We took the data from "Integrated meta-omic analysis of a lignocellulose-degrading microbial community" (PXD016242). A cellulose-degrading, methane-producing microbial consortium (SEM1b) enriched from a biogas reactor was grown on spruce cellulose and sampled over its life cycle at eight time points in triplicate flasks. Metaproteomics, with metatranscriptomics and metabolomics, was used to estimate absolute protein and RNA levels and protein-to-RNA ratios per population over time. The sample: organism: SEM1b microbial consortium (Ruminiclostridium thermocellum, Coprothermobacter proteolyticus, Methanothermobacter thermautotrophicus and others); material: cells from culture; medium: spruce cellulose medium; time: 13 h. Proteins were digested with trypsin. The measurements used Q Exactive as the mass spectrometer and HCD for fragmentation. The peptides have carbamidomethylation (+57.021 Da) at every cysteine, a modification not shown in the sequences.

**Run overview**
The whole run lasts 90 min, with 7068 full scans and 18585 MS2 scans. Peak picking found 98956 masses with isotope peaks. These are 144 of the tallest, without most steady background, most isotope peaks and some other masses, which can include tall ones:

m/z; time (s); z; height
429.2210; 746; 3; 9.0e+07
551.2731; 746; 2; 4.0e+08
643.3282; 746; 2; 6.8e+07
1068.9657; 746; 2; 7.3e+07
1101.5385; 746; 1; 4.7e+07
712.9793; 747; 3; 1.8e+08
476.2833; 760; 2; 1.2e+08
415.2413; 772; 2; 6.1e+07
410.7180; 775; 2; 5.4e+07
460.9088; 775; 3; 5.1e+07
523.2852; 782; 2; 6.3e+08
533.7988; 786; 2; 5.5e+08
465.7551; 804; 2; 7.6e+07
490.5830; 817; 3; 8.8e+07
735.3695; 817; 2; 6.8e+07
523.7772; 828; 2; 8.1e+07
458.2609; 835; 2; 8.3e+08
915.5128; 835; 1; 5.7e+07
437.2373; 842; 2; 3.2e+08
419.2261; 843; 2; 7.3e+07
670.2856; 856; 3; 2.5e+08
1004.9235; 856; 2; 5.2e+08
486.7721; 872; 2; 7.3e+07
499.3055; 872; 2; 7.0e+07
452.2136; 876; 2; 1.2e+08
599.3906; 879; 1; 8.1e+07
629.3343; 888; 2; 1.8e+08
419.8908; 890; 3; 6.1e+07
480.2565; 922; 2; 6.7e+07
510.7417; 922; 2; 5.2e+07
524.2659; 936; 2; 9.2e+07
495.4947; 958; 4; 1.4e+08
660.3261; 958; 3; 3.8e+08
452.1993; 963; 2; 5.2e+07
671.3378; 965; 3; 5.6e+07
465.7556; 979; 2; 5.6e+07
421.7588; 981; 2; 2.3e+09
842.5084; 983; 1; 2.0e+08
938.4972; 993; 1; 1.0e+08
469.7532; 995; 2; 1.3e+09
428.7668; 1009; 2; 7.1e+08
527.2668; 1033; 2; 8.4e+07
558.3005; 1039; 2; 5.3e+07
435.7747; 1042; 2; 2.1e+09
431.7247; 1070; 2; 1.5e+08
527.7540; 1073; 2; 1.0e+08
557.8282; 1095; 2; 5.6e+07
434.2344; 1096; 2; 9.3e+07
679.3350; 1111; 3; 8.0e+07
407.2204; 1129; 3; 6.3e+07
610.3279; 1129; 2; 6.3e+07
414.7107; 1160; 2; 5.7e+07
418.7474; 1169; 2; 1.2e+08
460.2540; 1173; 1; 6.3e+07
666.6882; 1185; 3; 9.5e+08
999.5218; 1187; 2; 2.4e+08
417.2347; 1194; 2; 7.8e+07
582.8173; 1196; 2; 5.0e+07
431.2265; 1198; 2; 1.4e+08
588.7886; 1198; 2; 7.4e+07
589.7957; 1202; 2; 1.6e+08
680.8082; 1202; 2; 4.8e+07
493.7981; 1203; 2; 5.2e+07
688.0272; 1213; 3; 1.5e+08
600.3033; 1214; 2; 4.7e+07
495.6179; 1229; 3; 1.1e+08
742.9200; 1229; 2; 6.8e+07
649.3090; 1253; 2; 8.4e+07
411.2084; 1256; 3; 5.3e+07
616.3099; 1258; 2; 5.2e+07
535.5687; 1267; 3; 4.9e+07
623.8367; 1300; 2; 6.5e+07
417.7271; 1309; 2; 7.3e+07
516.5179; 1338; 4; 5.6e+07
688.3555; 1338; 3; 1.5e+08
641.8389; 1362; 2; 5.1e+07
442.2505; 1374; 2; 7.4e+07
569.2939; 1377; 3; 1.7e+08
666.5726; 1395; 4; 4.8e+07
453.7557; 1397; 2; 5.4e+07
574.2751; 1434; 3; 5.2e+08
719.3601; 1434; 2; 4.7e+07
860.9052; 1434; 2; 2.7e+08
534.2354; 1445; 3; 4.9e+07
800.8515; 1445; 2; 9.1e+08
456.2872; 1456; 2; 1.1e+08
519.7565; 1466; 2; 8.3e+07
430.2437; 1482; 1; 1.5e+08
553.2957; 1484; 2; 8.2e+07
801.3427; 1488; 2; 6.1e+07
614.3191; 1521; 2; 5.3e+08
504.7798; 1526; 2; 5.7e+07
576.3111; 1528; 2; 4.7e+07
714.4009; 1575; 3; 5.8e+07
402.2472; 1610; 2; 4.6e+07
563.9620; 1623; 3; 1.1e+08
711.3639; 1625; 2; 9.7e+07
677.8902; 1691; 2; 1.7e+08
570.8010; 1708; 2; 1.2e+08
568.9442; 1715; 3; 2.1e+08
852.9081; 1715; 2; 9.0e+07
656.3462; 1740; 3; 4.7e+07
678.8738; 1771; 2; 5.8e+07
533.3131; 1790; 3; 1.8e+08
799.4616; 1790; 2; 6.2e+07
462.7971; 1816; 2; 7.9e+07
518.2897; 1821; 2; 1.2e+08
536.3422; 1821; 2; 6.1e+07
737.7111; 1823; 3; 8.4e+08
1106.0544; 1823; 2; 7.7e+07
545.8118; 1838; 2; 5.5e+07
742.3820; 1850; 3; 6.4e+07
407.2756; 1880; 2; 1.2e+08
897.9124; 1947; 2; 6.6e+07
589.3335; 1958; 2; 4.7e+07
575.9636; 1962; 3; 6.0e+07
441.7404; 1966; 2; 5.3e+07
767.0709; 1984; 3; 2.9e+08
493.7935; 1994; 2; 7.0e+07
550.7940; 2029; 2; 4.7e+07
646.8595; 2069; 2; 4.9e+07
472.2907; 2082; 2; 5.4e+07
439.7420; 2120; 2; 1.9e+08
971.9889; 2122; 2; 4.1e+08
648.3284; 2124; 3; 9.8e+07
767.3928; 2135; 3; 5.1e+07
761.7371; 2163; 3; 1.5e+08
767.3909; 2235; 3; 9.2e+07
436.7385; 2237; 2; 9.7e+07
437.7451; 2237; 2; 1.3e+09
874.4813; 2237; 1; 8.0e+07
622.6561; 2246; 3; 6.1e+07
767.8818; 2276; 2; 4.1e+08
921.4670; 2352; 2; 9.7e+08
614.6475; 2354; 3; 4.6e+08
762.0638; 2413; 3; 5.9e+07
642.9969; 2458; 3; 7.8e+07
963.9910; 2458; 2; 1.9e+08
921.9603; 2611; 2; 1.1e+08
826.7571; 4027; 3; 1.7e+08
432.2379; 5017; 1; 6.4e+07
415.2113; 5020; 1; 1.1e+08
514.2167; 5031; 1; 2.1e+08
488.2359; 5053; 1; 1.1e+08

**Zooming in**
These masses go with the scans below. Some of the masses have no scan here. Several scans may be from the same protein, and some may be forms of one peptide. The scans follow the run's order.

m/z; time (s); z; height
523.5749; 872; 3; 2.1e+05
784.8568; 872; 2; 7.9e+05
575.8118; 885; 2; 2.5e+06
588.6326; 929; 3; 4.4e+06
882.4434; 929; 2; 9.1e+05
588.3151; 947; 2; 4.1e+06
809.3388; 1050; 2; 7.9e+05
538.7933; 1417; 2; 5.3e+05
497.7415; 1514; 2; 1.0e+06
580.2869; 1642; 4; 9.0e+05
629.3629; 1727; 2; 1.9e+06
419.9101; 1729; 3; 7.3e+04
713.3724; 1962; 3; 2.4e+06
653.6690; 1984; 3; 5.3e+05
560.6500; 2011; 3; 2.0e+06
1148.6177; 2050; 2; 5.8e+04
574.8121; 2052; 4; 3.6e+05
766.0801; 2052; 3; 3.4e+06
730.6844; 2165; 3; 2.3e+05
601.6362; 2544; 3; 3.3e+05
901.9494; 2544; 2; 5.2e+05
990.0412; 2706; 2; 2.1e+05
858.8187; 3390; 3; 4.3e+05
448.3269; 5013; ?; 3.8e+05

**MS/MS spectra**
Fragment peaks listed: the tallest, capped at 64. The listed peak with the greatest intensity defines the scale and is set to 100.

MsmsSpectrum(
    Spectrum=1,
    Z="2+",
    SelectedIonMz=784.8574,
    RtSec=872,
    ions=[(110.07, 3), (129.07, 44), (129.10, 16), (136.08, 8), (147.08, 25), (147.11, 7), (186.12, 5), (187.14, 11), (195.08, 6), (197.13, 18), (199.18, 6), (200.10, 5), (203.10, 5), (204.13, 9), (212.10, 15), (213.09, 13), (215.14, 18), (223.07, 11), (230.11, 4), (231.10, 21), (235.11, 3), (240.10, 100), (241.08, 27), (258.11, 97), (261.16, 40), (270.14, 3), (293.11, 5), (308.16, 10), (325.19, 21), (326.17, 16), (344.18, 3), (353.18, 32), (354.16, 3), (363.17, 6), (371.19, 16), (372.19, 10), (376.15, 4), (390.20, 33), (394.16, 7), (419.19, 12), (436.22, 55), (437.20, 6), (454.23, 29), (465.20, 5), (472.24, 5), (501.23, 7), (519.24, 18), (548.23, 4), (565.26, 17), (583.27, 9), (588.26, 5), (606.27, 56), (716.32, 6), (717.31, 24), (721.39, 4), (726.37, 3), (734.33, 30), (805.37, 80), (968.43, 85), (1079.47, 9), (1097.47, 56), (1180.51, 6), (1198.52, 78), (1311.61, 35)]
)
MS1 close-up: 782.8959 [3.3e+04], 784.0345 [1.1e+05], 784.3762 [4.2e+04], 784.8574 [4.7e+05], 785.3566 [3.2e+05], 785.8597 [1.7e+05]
Sequence: EQLTEYAQSEEGGK
Confidence in the match: 0.99
Alternative assignments: none in contention
Ion assignments:
* 240.10 = b2-18
* 258.11 = b2
* 968.43 = y9
* 805.37 = y8
* 1198.52 = y11
* 606.27 = y6
* 1097.47 = y10
* 261.16 = y3
* 1311.61 = y12
* 390.20 = y4
* 353.18 = b3-18
* 734.33 = y7
* 454.23 = b4-18
* 241.08 = b2-17
* 717.31 = y7-17
* 231.10 = TE internal
* 519.24 = y5
* 215.14 = LT internal
* 197.13 = LT-18 internal
* 326.17 = LTE-18 internal
* 129.10 = y1-18
* 371.19 = b3
* 213.09 = TE-18 internal
* 187.14 = LT-28 internal
* 372.19 = y4-18
* 204.13 = y2
* 583.27 = b5-18
* 1079.47 = y10-18
* 136.08 = immonium Y
* 501.23 = y5-18
* 147.11 = y1
* 394.16 = TEY internal
* 716.32 = y7-18
* 363.17 = YAQ internal
* 1180.51 = y11-18
* 200.10 = AQ internal
* 186.12 = y2-18
* 293.11 = EY internal
* 588.26 = y6-18
* 472.24 = b4
* 203.10 = TE-28 internal
* 465.20 = TEYA internal
* 376.15 = TEY-18 internal
* 230.11 = a2
* 235.11 = YA internal
* 344.18 = LTE internal
* 354.16 = b3-17

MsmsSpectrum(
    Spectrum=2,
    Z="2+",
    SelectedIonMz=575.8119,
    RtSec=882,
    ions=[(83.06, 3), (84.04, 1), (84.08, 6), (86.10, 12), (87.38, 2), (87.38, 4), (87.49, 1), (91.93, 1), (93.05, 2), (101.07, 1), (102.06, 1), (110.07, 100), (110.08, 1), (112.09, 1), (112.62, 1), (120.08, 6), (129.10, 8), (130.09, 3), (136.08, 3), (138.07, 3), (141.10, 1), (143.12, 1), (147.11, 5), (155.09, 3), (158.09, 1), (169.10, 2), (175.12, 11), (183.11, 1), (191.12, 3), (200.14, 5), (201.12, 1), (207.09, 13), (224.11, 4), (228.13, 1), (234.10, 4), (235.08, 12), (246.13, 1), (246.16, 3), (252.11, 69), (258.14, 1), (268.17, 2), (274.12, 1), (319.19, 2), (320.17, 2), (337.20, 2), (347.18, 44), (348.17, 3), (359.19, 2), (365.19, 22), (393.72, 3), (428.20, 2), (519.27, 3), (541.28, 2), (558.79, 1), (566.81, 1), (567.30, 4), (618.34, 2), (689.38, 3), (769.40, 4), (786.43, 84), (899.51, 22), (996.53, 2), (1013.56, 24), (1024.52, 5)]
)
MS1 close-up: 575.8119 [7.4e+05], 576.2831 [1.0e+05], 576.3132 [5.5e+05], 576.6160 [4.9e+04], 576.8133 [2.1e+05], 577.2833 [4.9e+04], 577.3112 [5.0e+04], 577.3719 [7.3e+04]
Sequence: HNIPAVCIAR
Confidence in the match: 0.99
Alternative assignments: none in contention
Ion assignments:
* 110.07 = immonium H
* 786.43 = y7
* 252.11 = b2
* 347.18 = b3-18
* 1013.56 = y9
* 365.19 = b3
* 899.51 = y8
* 235.08 = b2-17
* 86.10 = immonium L/I
* 175.12 = y1
* 200.14 = NI-28 internal
* 224.11 = a2
* 234.10 = b2-18
* 567.30 = parent-17^2
* 769.40 = y7-17
* 689.38 = y6
* 393.72 = y7^2
* 348.17 = b3-17
* 519.27 = y4
* 246.16 = y2
* 428.20 = PAVC internal
* 169.10 = PA internal
* 268.17 = PAV internal
* 337.20 = a3
* 618.34 = y5
* 996.53 = y9-17
* 541.28 = PAVCI internal
* 274.12 = CI internal
* 158.09 = y1-17
* 228.13 = NI internal
* 566.81 = parent-18^2
* 246.13 = CI-28 internal
* 141.10 = PA-28 internal
* 112.09 = immonium R-17

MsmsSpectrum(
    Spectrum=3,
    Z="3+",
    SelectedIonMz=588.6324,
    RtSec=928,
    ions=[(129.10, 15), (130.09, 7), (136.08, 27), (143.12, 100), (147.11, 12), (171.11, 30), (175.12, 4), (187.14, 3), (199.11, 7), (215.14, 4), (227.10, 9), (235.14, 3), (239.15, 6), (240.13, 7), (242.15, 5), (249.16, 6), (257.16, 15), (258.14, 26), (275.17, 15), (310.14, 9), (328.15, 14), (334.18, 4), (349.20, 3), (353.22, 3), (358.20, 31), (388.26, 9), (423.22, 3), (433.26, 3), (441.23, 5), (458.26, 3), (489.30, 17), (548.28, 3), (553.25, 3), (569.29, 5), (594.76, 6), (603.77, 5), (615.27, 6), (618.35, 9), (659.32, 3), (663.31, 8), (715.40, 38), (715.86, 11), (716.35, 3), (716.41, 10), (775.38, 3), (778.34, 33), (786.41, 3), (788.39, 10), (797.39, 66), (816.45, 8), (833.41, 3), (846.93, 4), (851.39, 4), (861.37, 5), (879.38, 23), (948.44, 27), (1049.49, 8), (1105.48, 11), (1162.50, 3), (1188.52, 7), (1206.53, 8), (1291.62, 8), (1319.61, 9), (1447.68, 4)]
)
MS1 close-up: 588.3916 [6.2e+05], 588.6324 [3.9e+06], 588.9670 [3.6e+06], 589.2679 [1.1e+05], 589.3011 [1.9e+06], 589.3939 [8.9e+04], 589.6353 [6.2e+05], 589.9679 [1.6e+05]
Sequence: AVYIRDDDTPETLQK
Confidence in the match: 0.99
Alternative assignments: none in contention
Ion assignments:
* 143.12 = a2
* 797.39 = y13^2
* 715.40 = y6
* 358.20 = y6^2
* 171.11 = b2
* 948.44 = b8
* 136.08 = immonium Y
* 258.14 = y2-17
* 489.30 = y4
* 275.17 = y2
* 129.10 = y1-18
* 257.16 = y2-18
* 328.15 = TPE internal
* 147.11 = y1
* 715.86 = y12^2
* 788.39 = y13-18^2
* 310.14 = TPE-18 internal
* 618.35 = y5
* 227.10 = PE internal
* 388.26 = y3
* 1049.49 = b9
* 816.45 = y7
* 130.09 = y1-17
* 199.11 = TP internal
* 242.15 = LQ internal
* 441.23 = PETL internal
* 569.29 = PETLQ internal
* 846.93 = y14^2
* 215.14 = TL internal
* 334.18 = b3
* 433.26 = YIR internal
* 548.28 = YIRD internal
* 349.20 = y6-18^2
* 833.41 = b7
* 659.32 = y11^2
* 187.14 = TL-28 internal

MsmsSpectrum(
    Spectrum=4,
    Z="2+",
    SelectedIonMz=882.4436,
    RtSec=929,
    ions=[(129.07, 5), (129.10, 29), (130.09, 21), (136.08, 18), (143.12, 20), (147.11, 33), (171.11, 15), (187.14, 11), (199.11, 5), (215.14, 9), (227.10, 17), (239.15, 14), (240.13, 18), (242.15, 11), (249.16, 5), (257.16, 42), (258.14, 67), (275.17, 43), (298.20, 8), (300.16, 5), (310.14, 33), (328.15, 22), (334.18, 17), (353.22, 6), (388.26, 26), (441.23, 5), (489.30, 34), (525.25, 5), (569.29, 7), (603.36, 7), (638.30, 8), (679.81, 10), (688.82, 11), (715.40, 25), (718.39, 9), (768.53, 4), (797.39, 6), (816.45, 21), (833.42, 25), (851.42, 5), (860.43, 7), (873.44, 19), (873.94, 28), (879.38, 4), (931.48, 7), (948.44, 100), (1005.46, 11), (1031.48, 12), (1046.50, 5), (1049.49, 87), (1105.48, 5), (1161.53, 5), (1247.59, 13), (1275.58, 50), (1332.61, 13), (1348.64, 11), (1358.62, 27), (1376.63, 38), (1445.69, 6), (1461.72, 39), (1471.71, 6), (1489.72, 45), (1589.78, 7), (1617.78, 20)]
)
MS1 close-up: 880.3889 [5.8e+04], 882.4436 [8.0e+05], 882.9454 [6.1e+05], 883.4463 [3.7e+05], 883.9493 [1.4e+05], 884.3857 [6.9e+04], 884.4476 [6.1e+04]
The same neutral mass as scan 3, in a different charge state and at about the same time. Recurring here: scan 3's b9, y1, y2, y3, y4, y6, y7 and y13^2.
Sequence: AVYIRDDDTPETLQK
Confidence in the match: 0.99
Alternative assignments: none in contention
Ion assignments:
* 948.44 = b8
* 1049.49 = b9
* 258.14 = y2-17
* 1275.58 = b11
* 1489.72 = b13
* 275.17 = y2
* 257.16 = y2-18
* 1461.72 = a13
* 1376.63 = b12
* 489.30 = y4
* 310.14 = TPE-18 internal
* 147.11 = y1
* 129.10 = y1-18
* 873.94 = parent-17^2
* 1358.62 = b12-18
* 388.26 = y3
* 833.42 = b7
* 715.40 = y6
* 328.15 = TPE internal
* 130.09 = y1-17
* 816.45 = y7
* 1617.78 = b14
* 143.12 = a2
* 873.44 = parent-18^2
* 136.08 = immonium Y
* 227.10 = PE internal
* 334.18 = b3
* 171.11 = b2
* 1247.59 = a11
* 1031.48 = b9-18
* 688.82 = b12^2
* 242.15 = LQ internal
* 1348.64 = a12
* 187.14 = TL-28 internal
* 679.81 = b12-18^2
* 215.14 = TL internal
* 718.39 = b6
* 638.30 = b11^2
* 1589.78 = a14
* 603.36 = b5
* 569.29 = PETLQ internal
* 1471.71 = b13-18
* 797.39 = y13^2
* 525.25 = b9^2
* 199.11 = TP internal
* 1046.50 = y9
* 1161.53 = y10
* 441.23 = PETL internal

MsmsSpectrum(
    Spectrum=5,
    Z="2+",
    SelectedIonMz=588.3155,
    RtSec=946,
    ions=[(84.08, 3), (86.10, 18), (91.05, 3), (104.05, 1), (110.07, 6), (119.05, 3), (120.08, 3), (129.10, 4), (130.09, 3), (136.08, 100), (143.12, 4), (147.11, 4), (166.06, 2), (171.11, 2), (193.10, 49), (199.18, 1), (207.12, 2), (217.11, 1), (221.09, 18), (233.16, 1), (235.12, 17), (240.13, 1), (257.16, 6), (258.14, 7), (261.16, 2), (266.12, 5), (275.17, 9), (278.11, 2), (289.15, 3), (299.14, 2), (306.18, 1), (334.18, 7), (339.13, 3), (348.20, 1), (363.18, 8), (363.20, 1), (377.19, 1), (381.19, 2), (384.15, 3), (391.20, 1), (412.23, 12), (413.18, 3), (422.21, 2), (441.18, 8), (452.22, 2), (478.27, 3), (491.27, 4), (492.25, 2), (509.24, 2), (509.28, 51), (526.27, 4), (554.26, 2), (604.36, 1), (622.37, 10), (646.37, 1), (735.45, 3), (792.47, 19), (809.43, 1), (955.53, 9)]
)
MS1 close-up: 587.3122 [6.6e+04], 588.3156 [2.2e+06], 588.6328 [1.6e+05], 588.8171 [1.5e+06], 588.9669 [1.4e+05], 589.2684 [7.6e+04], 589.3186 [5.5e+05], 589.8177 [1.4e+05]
Sequence: GYYGIIPHQK
Confidence in the match: 0.99
Alternative assignments: none in contention
Ion assignments:
* 136.08 = immonium Y
* 509.28 = y4
* 193.10 = a2
* 792.47 = y7
* 86.10 = immonium L/I
* 221.09 = b2
* 235.12 = PH internal
* 412.23 = y3
* 622.37 = y5
* 275.17 = y2
* 955.53 = y8
* 441.18 = b4
* 363.18 = PHQ internal
* 258.14 = y2-17
* 334.18 = YGI internal
* 110.07 = immonium H
* 257.16 = y2-18
* 266.12 = HQ internal
* 147.11 = y1
* 129.10 = y1-18
* 143.12 = GI-28 internal
* 491.27 = y4-18
* 526.27 = a5
* 478.27 = y8^2
* 735.45 = y6
* 384.15 = b3
* 130.09 = y1-17
* 84.08 = immonium K-17
* 413.18 = a4
* 207.12 = PH-28 internal
* 492.25 = y4-17
* 554.26 = b5
* 171.11 = GI internal
* 348.20 = IPH internal

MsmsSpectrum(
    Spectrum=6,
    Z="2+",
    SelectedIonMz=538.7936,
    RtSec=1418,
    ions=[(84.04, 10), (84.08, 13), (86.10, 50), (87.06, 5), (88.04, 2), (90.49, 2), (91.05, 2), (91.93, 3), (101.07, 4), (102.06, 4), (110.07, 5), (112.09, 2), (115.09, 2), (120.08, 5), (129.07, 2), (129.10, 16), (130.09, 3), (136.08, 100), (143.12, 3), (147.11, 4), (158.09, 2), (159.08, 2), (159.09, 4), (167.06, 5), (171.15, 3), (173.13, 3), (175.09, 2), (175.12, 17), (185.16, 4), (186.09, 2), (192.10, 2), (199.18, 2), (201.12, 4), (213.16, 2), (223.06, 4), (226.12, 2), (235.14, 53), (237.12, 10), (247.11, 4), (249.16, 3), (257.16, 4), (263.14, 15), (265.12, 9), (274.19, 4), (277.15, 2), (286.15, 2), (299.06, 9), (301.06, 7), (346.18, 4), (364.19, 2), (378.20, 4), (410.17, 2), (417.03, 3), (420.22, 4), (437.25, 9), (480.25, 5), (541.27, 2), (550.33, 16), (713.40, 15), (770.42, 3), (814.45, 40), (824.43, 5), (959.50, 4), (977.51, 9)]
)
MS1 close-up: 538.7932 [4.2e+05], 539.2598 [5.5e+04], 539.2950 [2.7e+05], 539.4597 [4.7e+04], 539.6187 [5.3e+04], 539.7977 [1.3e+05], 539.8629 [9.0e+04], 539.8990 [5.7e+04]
Sequence: VYTYLYVR
Confidence in the match: 0.99
Alternative assignments: none in contention
Ion assignments:
* 136.08 = immonium Y
* 235.14 = a2
* 86.10 = immonium L/I
* 814.45 = y6
* 175.12 = y1
* 550.33 = y4
* 713.40 = y5
* 263.14 = b2
* 237.12 = YT-28 internal
* 437.25 = y3
* 977.51 = y7
* 265.12 = YT internal
* 480.25 = y7-18^2
* 378.20 = TYL internal
* 959.50 = y7-18
* 420.22 = y3-17
* 257.16 = y2-17
* 346.18 = b3-18
* 247.11 = YT-18 internal
* 274.19 = y2
* 249.16 = YL-28 internal
* 364.19 = b3
* 277.15 = YL internal
* 112.09 = immonium R-17
* 541.27 = YTYL internal
* 158.09 = y1-17

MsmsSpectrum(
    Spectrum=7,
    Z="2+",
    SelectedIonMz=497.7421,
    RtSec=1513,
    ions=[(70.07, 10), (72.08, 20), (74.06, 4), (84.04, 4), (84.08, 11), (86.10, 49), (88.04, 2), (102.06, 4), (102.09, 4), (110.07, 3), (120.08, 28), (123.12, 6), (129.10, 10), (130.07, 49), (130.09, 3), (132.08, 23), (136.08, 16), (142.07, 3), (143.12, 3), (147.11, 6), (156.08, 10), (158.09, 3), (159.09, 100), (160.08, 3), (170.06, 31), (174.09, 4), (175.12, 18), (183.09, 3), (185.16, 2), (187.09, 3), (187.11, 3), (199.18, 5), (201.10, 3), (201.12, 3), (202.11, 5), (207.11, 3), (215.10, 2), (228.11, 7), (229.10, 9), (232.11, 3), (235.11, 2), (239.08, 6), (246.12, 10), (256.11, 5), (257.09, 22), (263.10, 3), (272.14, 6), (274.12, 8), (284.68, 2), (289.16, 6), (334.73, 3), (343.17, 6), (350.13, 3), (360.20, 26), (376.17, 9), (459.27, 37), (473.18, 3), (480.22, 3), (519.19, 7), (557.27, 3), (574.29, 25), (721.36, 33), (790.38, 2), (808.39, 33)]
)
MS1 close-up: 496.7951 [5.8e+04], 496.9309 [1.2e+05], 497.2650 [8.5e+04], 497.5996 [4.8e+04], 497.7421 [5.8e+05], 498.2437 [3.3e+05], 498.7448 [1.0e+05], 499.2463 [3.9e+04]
Sequence: WSFDVANR
Confidence in the match: 0.99
Alternative assignments: none in contention
Ion assignments:
* 159.09 = immonium W
* 459.27 = y4
* 721.36 = y6
* 808.39 = y7
* 120.08 = immonium F
* 360.20 = y3
* 574.29 = y5
* 72.08 = immonium V
* 175.12 = y1
* 246.12 = a2
* 274.12 = b2
* 343.17 = y3-17
* 289.16 = y2
* 272.14 = y2-17
* 256.11 = b2-18
* 187.11 = DV-28 internal
* 158.09 = y1-17
* 263.10 = FD internal
* 207.11 = SF-28 internal
* 557.27 = y5-17
* 350.13 = SFD internal
* 215.10 = DV internal
* 790.38 = y7-18
* 88.04 = immonium D
* 235.11 = SF internal

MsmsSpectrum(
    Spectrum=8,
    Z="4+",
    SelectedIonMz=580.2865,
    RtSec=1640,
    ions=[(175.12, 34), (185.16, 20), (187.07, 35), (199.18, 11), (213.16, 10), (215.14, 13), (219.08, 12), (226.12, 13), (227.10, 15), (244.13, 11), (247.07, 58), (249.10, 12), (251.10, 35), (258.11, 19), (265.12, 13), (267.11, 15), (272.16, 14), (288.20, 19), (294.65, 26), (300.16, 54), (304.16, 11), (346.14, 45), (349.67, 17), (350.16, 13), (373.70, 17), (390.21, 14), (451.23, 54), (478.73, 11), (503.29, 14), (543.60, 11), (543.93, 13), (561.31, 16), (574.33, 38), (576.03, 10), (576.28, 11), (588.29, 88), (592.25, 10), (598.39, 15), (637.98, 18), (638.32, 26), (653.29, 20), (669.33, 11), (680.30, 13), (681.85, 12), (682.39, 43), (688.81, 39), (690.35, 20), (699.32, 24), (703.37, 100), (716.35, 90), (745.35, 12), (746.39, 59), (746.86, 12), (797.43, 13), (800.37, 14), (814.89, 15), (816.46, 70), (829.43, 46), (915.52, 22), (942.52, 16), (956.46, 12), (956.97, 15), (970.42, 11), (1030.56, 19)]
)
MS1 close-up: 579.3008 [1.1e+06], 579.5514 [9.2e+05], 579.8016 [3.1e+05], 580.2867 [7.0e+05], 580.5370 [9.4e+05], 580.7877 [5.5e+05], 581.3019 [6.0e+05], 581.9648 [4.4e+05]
Sequence: KDYPSVHEYGEALIQHFER
Confidence in the match: 0.99
Alternative assignments: none in contention
Ion assignments:
* 716.35 = y5
* 588.29 = y4
* 451.23 = y3
* 829.43 = y6
* 688.81 = b12^2
* 187.07 = GE internal
* 175.12 = y1
* 294.65 = y4^2
* 638.32 = y16^3 iso1
* 699.32 = y5-17
* 653.29 = b11^2
* 690.35 = b6
* 258.11 = GEA internal
* 637.98 = y16^3
* 349.67 = y5-18^2
* 942.52 = y7
* 267.11 = HE internal
* 814.89 = y13^2
* 227.10 = b2-17
* 350.16 = y5-17^2
* 226.12 = y3^2
* 680.30 = b12-17^2
* 543.93 = y13^3 iso1
* 681.85 = y11^2
* 745.35 = b13^2
* 249.10 = HE-18 internal
* 478.73 = b8^2
* 244.13 = b2
* 543.60 = y13^3
* 576.28 = parent-17^4 iso1
* 304.16 = y2
* 576.03 = parent-17^4

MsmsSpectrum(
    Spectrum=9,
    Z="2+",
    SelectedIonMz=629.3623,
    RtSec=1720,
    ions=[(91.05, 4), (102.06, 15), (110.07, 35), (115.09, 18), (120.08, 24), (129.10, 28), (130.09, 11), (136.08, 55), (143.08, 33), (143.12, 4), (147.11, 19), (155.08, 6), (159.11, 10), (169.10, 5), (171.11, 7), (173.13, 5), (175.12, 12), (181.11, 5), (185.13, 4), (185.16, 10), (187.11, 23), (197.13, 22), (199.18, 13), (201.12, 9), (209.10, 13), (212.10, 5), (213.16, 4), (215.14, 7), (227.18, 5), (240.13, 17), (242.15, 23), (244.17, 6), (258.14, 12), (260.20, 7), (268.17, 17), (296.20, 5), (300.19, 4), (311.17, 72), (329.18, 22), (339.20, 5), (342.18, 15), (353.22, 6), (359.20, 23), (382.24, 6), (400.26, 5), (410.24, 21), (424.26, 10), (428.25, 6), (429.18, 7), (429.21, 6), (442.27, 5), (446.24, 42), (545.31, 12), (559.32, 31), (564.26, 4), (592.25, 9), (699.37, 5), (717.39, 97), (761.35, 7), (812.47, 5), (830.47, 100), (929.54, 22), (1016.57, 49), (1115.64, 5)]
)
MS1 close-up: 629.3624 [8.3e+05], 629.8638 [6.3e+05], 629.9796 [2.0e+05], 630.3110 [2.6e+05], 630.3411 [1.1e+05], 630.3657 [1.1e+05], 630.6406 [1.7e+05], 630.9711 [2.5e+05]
Sequence: AAVSVLSAISPSR
Confidence in the match: 0.99
Alternative assignments: none in contention
Ion assignments:
* 830.47 = y8
* 717.39 = y7
* 311.17 = b4-18
* 1016.57 = y10
* 446.24 = y4
* 143.08 = b2
* 559.32 = y5
* 187.11 = VS internal
* 242.15 = b3
* 359.20 = y3
* 929.54 = y9
* 329.18 = b4
* 410.24 = b5-18
* 115.09 = a2
* 240.13 = AVS-18 internal
* 342.18 = y3-17
* 258.14 = AVS internal
* 175.12 = y1
* 159.11 = VS-28 internal
* 185.16 = VL-28 internal
* 201.12 = LS internal
* 171.11 = AV internal
* 429.21 = y4-17
* 428.25 = b5
* 400.26 = a5
* 812.47 = y8-18
* 699.37 = y7-18
* 1115.64 = y11
* 169.10 = VS-18 internal
* 173.13 = LS-28 internal
* 143.12 = AV-28 internal
* 185.13 = AI internal
* 300.19 = SVL internal
* 213.16 = VL internal

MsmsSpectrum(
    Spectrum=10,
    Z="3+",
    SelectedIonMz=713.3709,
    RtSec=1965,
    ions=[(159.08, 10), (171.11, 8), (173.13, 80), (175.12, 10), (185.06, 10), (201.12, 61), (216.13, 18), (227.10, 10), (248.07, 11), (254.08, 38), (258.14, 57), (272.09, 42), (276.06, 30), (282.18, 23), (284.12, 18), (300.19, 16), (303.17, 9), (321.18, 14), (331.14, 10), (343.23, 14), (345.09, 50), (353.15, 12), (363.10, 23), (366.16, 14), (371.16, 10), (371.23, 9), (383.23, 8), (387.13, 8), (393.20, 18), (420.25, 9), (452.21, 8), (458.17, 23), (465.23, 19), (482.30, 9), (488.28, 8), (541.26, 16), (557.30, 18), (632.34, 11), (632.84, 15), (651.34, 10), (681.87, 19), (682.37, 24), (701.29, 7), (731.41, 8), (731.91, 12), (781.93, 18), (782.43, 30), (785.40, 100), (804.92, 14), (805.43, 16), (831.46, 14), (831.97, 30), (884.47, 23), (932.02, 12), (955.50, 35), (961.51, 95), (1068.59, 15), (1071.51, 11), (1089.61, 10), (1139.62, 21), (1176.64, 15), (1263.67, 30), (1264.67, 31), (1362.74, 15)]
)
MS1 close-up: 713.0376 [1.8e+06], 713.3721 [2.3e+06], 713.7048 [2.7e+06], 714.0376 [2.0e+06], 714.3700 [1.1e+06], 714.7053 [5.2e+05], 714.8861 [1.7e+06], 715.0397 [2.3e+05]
Sequence: DCSIVTVVSSKPNVYALER at M+1
Confidence in the match: 0.99
Alternative assignments: none in contention
Ion assignments:
* 961.51 = y8
* 345.09 = b3-18
* 1264.67 = y11 iso1
* 831.97 = y15^2 iso1
* 1263.67 = y11
* 276.06 = b2
* 782.43 = y14^2 iso1
* 682.37 = y12^2 iso1
* 363.10 = b3
* 282.18 = SIV-18 internal
* 458.17 = b4-18
* 681.87 = y12^2
* 781.93 = y14^2
* 300.19 = SIV internal
* 632.84 = y11^2 iso1
* 1362.74 = y12
* 1176.64 = y10
* 831.46 = y15^2
* 731.91 = y13^2 iso1
* 248.07 = a2
* 632.34 = y11^2
* 651.34 = y5
* 175.12 = y1
* 1089.61 = y9
* 303.17 = SSK internal
* 731.41 = y13^2
* 488.28 = y4

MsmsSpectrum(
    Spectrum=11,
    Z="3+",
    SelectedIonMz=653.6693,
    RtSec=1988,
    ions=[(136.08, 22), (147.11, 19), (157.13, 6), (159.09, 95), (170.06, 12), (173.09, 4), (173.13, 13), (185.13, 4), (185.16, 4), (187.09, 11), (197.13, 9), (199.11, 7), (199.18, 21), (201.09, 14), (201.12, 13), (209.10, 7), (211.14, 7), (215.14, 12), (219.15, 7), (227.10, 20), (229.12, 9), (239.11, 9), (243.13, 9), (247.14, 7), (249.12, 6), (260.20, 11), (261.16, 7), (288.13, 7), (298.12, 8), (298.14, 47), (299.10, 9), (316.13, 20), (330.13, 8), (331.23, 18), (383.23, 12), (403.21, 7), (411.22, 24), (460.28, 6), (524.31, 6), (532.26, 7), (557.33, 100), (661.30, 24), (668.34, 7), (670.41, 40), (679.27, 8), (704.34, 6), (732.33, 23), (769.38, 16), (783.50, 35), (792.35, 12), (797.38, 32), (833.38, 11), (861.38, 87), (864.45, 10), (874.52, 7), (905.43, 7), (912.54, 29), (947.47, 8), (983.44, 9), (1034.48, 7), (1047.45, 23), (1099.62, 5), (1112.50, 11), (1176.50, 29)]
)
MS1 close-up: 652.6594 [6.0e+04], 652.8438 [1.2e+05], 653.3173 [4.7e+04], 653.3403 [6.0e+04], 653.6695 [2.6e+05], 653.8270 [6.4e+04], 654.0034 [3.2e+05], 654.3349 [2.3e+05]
Sequence: RVM[Oxidation]EEAEWEILPEAIK
Confidence in the match: 0.99
Alternative assignments: none in contention
Ion assignments:
* 557.33 = y5
* 159.09 = immonium W
* 861.38 = b7
* 298.14 = PEA internal
* 670.41 = y6
* 783.50 = y7
* 797.38 = b7-64
* 912.54 = y8
* 1176.50 = b9
* 411.22 = LPEA internal
* 661.30 = b5
* 732.33 = b6
* 1047.45 = b8
* 227.10 = PE internal
* 316.13 = EW internal
* 147.11 = y1
* 331.23 = y3
* 201.09 = EA internal
* 215.14 = EI-28 internal
* 1112.50 = b9-64
* 260.20 = y2
* 833.38 = a7
* 243.13 = EI internal
* 298.12 = EW-18 internal
* 330.13 = EEA internal
* 532.26 = b4
* 211.14 = LP internal
* 288.13 = EW-28 internal
* 199.11 = PE-28 internal
* 668.34 = b6-64
* 403.21 = b3
* 704.34 = a6
* 157.13 = AI-28 internal
* 460.28 = y4
* 173.09 = EA-28 internal
* 185.13 = AI internal

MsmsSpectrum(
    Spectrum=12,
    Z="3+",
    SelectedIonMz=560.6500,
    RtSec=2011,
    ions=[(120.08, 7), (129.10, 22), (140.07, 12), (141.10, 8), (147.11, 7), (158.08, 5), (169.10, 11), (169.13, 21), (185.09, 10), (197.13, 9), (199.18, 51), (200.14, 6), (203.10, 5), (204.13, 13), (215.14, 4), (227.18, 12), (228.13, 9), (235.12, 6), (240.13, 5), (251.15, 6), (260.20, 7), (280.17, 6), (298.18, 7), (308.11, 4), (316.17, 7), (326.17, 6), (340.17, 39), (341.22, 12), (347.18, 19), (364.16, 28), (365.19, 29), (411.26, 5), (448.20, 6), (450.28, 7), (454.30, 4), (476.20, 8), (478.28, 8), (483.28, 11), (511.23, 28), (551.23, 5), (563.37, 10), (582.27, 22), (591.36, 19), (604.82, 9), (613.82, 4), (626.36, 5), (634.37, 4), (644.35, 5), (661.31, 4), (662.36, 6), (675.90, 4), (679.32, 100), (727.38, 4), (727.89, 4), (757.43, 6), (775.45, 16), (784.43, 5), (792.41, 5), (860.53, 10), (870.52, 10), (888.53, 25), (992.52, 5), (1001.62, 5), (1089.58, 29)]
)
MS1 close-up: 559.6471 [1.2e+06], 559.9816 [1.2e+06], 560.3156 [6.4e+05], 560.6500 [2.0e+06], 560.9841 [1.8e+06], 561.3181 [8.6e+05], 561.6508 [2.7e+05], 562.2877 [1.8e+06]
Sequence: IINIHPSLIPAFCGK
Confidence in the match: 0.99
Alternative assignments: none in contention
Ion assignments:
* 679.32 = y6
* 199.18 = a2
* 340.17 = y6^2
* 365.19 = NIH internal
* 1089.58 = y10
* 364.16 = y3
* 511.23 = y4
* 888.53 = b8
* 582.27 = y5
* 129.10 = y1-18
* 591.36 = b5
* 775.45 = b7
* 204.13 = y2
* 341.22 = b3
* 227.18 = b2
* 169.10 = PA internal
* 860.53 = a8
* 870.52 = b8-18
* 563.37 = a5
* 185.09 = PS internal
* 604.82 = y11-18^2
* 228.13 = IN internal
* 141.10 = PA-28 internal
* 478.28 = INIH internal
* 476.20 = PAFC internal
* 147.11 = y1
* 316.17 = PAF internal
* 298.18 = PSL internal
* 120.08 = immonium F
* 235.12 = HP internal
* 280.17 = PSL-18 internal
* 757.43 = b7-18
* 200.14 = IN-28 internal
* 251.15 = IH internal
* 411.26 = PSLI internal
* 992.52 = y9
* 792.41 = y7
* 1001.62 = b9
* 454.30 = b4
* 308.11 = FC internal
* 727.89 = y13^2 iso1
* 727.38 = y13^2
* 613.82 = y11^2

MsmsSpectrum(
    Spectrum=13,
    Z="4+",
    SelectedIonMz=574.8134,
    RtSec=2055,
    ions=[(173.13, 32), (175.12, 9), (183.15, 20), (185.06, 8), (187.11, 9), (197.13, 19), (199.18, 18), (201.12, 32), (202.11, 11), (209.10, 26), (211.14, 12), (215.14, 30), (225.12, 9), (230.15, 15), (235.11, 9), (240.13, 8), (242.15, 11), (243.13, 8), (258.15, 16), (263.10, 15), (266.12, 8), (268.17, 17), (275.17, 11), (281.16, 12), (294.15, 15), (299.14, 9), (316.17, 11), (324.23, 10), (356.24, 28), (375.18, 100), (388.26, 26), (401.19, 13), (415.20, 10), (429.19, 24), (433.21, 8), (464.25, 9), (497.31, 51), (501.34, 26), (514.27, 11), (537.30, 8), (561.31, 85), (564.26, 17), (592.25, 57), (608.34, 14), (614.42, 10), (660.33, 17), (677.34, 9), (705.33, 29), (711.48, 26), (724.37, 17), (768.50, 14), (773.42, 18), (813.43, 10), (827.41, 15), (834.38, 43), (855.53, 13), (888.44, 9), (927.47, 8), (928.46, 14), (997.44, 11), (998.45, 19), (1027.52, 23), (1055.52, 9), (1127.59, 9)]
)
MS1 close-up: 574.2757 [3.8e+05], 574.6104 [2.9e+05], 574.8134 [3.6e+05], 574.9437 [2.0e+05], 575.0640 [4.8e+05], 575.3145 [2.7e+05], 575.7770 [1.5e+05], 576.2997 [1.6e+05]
Sequence: VTGATVHFVDVEADSGPIILQK
Confidence in the match: 0.99
Alternative assignments: none in contention
Ion assignments:
* 201.12 = b2
* 173.13 = a2
* 356.24 = y6^2
* 711.48 = y6
* 501.34 = y4
* 388.26 = y3
* 1027.52 = b10
* 268.17 = GPI internal
* 258.15 = b3
* 230.15 = a3
* 768.50 = y7
* 855.53 = y8
* 514.27 = b10^2
* 275.17 = y2
* 614.42 = y5
* 324.23 = PII internal
* 813.43 = b8
* 240.13 = b3-18

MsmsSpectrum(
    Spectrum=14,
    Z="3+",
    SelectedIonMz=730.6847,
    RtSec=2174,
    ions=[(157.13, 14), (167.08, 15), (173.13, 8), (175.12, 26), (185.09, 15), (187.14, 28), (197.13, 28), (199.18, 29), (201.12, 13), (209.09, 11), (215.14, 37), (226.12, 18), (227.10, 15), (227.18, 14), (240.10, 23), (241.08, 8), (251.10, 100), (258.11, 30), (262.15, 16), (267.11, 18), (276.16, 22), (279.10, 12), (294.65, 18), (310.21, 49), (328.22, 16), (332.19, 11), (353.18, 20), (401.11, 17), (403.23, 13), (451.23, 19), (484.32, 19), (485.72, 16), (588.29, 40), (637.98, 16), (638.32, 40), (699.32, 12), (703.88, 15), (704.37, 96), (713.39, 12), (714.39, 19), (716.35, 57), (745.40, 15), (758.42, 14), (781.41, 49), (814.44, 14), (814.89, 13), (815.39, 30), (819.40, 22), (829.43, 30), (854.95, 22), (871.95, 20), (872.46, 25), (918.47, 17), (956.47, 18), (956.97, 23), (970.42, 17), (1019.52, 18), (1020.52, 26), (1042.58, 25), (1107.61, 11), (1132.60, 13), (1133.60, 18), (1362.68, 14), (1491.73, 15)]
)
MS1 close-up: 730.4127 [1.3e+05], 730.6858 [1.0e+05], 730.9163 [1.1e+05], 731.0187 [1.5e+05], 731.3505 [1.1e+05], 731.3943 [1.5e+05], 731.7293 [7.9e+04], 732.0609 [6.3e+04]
Relative to scan 8, this peptide measures about 128.08 Da lighter. Recurring here: that scan's y3, y3^2, y4, y4^2, y5, y6, y13^2 and y16^3.
Sequence: DYPSVHEYGEALIQHFER
Confidence in the match: 0.99
Alternative assignments: none in contention
Ion assignments:
* 251.10 = a2
* 716.35 = y5
* 588.29 = y4
* 829.43 = y6
* 258.11 = GEA internal
* 175.12 = y1
* 240.10 = GEA-18 internal
* 956.97 = y16^2 iso1
* 451.23 = y3
* 226.12 = y3^2
* 294.65 = y4^2
* 956.47 = y16^2
* 637.98 = y16^3
* 1491.73 = y12
* 1362.68 = y11
* 814.89 = y13^2
* 279.10 = b2

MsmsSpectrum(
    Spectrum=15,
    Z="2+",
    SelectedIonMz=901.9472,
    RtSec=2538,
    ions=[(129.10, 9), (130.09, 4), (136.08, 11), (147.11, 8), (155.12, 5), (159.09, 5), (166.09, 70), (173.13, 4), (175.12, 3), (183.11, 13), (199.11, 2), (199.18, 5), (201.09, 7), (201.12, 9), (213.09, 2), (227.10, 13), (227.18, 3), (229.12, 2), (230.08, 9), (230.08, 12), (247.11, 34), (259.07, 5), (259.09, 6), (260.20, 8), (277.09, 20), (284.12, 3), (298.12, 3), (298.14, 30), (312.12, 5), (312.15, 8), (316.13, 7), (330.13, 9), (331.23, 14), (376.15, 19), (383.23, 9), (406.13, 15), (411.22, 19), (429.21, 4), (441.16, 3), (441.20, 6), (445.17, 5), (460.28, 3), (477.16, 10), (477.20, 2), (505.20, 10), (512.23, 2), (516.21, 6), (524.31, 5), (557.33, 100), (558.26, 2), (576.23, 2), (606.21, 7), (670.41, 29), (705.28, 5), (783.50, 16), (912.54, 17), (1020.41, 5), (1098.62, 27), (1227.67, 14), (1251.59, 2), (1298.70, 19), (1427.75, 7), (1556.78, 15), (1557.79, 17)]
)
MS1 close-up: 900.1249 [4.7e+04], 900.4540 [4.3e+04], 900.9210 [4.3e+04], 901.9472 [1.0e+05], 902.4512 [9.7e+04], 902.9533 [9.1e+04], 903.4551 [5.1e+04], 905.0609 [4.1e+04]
Against scan 11, this peptide measures about 156.11 Da lighter. Recurring here: scan 11's y1, y2, y3, y4, y5, y6, y7 and y8. Moved by the same mass: scan 11's b3 to 247.11 (b2 here), b4 to 376.15 (b3 here), b5 to 505.20 (b4 here), b6 to 576.23 (b5 here), b7 to 705.28 (b6 here).
Sequence: VM[Oxidation]EEAEWEILPEAIK
Confidence in the match: 0.99
Alternative assignments: none in contention
Ion assignments:
* 557.33 = y5
* 247.11 = b2
* 298.14 = PEA internal
* 670.41 = y6
* 1098.62 = y9
* 277.09 = M[Oxidation]E internal
* 1298.70 = y11
* 411.22 = LPEA internal
* 376.15 = b3
* 912.54 = y8
* 1557.79 = y13 iso1
* 783.50 = y7
* 406.13 = M[Oxidation]EE internal
* 1556.78 = y13
* 331.23 = y3
* 1227.67 = y10
* 227.10 = PE internal
* 183.11 = b2-64
* 477.16 = M[Oxidation]EEA internal
* 505.20 = b4
* 129.10 = y1-18
* 330.13 = EEA internal
* 147.11 = y1
* 312.15 = b3-64
* 260.20 = y2
* 316.13 = EW internal
* 1427.75 = y12
* 201.09 = EA internal
* 516.21 = EAEW internal
* 441.20 = b4-64
* 259.09 = EE internal
* 1020.41 = b8
* 199.18 = IL-28 internal
* 445.17 = EWE internal
* 705.28 = b6
* 312.12 = EEA-18 internal
* 159.09 = immonium W
* 259.07 = M[Oxidation]E-18 internal
* 429.21 = WEI internal
* 130.09 = y1-17
* 460.28 = y4
* 227.18 = IL internal
* 477.20 = a4
* 558.26 = EWEI internal
* 199.11 = PE-28 internal
* 576.23 = b5
* 512.23 = b5-64

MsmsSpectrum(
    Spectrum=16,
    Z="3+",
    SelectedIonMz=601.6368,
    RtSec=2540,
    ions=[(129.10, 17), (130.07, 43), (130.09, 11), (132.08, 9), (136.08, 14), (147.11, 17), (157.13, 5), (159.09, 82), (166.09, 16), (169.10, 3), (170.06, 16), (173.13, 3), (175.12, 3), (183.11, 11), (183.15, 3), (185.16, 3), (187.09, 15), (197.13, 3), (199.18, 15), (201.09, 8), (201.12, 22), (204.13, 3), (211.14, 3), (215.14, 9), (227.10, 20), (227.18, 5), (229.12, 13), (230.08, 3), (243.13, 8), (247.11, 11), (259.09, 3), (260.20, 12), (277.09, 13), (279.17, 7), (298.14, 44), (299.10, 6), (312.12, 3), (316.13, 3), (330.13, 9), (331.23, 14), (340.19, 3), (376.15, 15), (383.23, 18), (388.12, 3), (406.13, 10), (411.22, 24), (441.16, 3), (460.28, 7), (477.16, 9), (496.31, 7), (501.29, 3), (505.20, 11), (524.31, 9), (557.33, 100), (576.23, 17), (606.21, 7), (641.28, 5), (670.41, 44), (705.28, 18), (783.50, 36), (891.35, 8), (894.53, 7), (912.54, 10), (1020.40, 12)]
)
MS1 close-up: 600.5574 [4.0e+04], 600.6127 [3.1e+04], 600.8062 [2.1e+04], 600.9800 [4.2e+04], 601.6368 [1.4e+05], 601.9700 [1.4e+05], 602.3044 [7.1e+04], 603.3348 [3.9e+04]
Same neutral mass as scan 15, at another charge and at about the same time. The peaks in common include that scan's y1, y2, y3, y4, y5, y6, y7 and y8.
Sequence: VM[Oxidation]EEAEWEILPEAIK
Confidence in the match: 0.99
Alternative assignments: none in contention
Ion assignments:
* 557.33 = y5
* 159.09 = immonium W
* 298.14 = PEA internal
* 670.41 = y6
* 783.50 = y7
* 411.22 = LPEA internal
* 227.10 = PE internal
* 705.28 = b6
* 576.23 = b5
* 147.11 = y1
* 129.10 = y1-18
* 199.18 = IL-28 internal
* 376.15 = b3
* 331.23 = y3
* 277.09 = M[Oxidation]E internal
* 1020.40 = b8
* 260.20 = y2
* 505.20 = b4
* 247.11 = b2
* 183.11 = b2-64
* 130.09 = y1-17
* 406.13 = M[Oxidation]EE internal
* 912.54 = y8
* 330.13 = EEA internal
* 215.14 = EI-28 internal
* 477.16 = M[Oxidation]EEA internal
* 201.09 = EA internal
* 891.35 = b7
* 243.13 = EI internal
* 279.17 = y5^2
* 460.28 = y4
* 894.53 = y8-18
* 227.18 = IL internal
* 641.28 = b6-64
* 183.15 = LP-28 internal
* 340.19 = LPE internal
* 316.13 = EW internal
* 211.14 = LP internal
* 312.12 = EEA-18 internal
* 259.09 = EE internal
* 388.12 = M[Oxidation]EE-18 internal

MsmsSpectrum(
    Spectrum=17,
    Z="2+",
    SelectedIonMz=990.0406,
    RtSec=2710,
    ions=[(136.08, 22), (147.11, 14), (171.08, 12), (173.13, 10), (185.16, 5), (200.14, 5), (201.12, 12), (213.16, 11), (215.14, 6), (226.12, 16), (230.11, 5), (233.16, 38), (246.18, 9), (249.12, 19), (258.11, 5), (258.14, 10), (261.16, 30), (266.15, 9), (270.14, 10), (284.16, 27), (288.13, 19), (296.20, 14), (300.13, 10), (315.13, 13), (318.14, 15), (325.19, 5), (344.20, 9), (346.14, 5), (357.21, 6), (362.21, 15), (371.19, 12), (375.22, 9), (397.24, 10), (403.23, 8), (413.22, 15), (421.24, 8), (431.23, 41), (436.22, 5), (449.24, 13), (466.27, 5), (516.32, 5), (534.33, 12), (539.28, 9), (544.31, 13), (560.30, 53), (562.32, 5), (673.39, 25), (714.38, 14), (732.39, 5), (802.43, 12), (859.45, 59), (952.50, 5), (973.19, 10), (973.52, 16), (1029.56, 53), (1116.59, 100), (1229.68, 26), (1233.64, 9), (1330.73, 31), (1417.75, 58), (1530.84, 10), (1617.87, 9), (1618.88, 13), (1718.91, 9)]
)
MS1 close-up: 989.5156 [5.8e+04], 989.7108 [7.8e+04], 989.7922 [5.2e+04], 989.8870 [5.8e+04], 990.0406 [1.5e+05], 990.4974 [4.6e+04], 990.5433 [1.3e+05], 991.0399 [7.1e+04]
Sequence: IFTSLSTISGIGEIGQEVK
Confidence in the match: 0.99
Alternative assignments: none in contention
Ion assignments:
* 1116.59 = y11
* 859.45 = y8
* 1417.75 = y14
* 1029.56 = y10
* 560.30 = y5
* 431.23 = b4-18
* 233.16 = a2
* 1330.73 = y13
* 261.16 = b2
* 1229.68 = y12
* 673.39 = y6
* 249.12 = FT internal
* 362.21 = b3
* 147.11 = y1
* 315.13 = GQE internal
* 544.31 = b5-18
* 1618.88 = y16 iso1
* 449.24 = b4
* 802.43 = y7
* 201.12 = SL internal
* 534.33 = a5
* 1530.84 = y15
* 173.13 = SL-28 internal
* 258.14 = ISG internal
* 344.20 = b3-18
* 246.18 = y2
* 1718.91 = y17
* 375.22 = y3
* 1617.87 = y16
* 421.24 = a4
* 215.14 = TI internal
* 357.21 = y3-18
* 732.39 = b7-18
* 258.11 = QE internal
* 562.32 = b5
* 230.11 = QE-28 internal

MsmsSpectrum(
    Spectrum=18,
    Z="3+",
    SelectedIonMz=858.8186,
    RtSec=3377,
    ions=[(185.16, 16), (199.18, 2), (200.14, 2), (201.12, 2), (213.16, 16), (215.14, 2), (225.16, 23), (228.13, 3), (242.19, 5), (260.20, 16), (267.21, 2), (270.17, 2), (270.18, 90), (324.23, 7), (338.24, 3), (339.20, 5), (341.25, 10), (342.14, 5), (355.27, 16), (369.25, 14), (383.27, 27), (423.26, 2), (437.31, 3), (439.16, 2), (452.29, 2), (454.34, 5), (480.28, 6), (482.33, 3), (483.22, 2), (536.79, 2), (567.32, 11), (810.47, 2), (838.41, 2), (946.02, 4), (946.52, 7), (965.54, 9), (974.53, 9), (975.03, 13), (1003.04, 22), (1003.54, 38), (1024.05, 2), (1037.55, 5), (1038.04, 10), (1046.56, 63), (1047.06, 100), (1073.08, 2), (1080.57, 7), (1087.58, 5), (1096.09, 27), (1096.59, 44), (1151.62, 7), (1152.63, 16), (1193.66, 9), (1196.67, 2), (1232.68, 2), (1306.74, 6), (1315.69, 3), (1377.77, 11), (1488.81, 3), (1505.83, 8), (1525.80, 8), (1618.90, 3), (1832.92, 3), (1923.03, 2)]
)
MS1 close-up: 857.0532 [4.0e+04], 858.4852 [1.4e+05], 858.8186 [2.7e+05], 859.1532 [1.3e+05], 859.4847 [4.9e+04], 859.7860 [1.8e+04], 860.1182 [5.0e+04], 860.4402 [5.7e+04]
Sequence: IGVLVSGGGTNLQAIIDRIESGYIK at M+1
Confidence in the match: 0.99
Alternative assignments: none in contention
Ion assignments:
* 1047.06 = y20^2 iso1
* 270.18 = b3
* 1046.56 = y20^2
* 1096.59 = y21^2 iso1
* 1003.54 = y19^2 iso1
* 383.27 = b4
* 1096.09 = y21^2
* 1003.04 = y19^2
* 213.16 = VL internal
* 260.20 = y2
* 1152.63 = y22^2
* 185.16 = VL-28 internal
* 355.27 = a4
* 369.25 = GVLV internal
* 975.03 = y18^2 iso1
* 1377.77 = y12
* 567.32 = y5
* 1038.04 = y20-17^2
* 1193.66 = y10
* 965.54 = y8
* 974.53 = y18^2
* 1505.83 = y13
* 946.52 = y17^2 iso1
* 1080.57 = y9
* 1306.74 = y11
* 480.28 = y4
* 1087.58 = y21-17^2
* 242.19 = a3
* 454.34 = a5
* 1037.55 = y20-18^2
* 946.02 = y17^2
* 482.33 = b5
* 1618.90 = y14
* 1488.81 = y13-17
* 228.13 = NL internal
* 200.14 = NL-28 internal
* 423.26 = y3
* 1196.67 = b13

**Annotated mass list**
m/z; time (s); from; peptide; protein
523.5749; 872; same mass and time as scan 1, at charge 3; EQLTEYAQSEEGGK; ruvA
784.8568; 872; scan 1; EQLTEYAQSEEGGK; ruvA
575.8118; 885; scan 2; HNIPAVCIAR; purN
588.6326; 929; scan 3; AVYIRDDDTPETLQK; purN
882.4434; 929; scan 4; AVYIRDDDTPETLQK; purN
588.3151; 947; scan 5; GYYGIIPHQK; purN
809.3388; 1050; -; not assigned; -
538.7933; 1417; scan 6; VYTYLYVR; ruvA
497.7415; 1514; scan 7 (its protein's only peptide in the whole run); WSFDVANR; Rubrerythrin family protein (A0A7J4MXK1) (rests on one peptide)
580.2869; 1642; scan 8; KDYPSVHEYGEALIQHFER; purN
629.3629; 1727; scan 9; AAVSVLSAISPSR; ruvA
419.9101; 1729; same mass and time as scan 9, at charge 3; AAVSVLSAISPSR; ruvA
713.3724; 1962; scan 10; DCSIVTVVSSKPNVYALER at M+1; purN
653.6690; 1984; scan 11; RVM[Oxidation]EEAEWEILPEAIK; purN
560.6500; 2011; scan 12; IINIHPSLIPAFCGK; purN
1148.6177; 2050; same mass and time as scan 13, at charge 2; VTGATVHFVDVEADSGPIILQK; purN
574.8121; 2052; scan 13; VTGATVHFVDVEADSGPIILQK; purN
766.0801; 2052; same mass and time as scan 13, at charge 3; VTGATVHFVDVEADSGPIILQK; purN
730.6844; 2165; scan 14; DYPSVHEYGEALIQHFER; purN
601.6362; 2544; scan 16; VM[Oxidation]EEAEWEILPEAIK; purN
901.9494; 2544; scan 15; VM[Oxidation]EEAEWEILPEAIK; purN
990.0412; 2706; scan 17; IFTSLSTISGIGEIGQEVK; ruvA
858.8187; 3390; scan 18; IGVLVSGGGTNLQAIIDRIESGYIK at M+1; purN
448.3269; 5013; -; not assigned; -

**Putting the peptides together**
- Scans 1, 6, 9 and 17: 4 peptides of Holliday junction branch migration complex subunit RuvA (ruvA, A3DBU3, Acetivibrio thermocellus). These scans cover residues 28-54, 85-97 and 135-148 of its 202 residues.
- Scans 2, 3, 4, 5, 8, 10, 11, 12, 13, 14, 15, 16 and 18: 11 peptides of Phosphoribosylglycinamide formyltransferase (purN, A3DEV0, Acetivibrio thermocellus). These scans cover residues 4-47, 51-79, 106-130 and 138-190 of its 209 residues.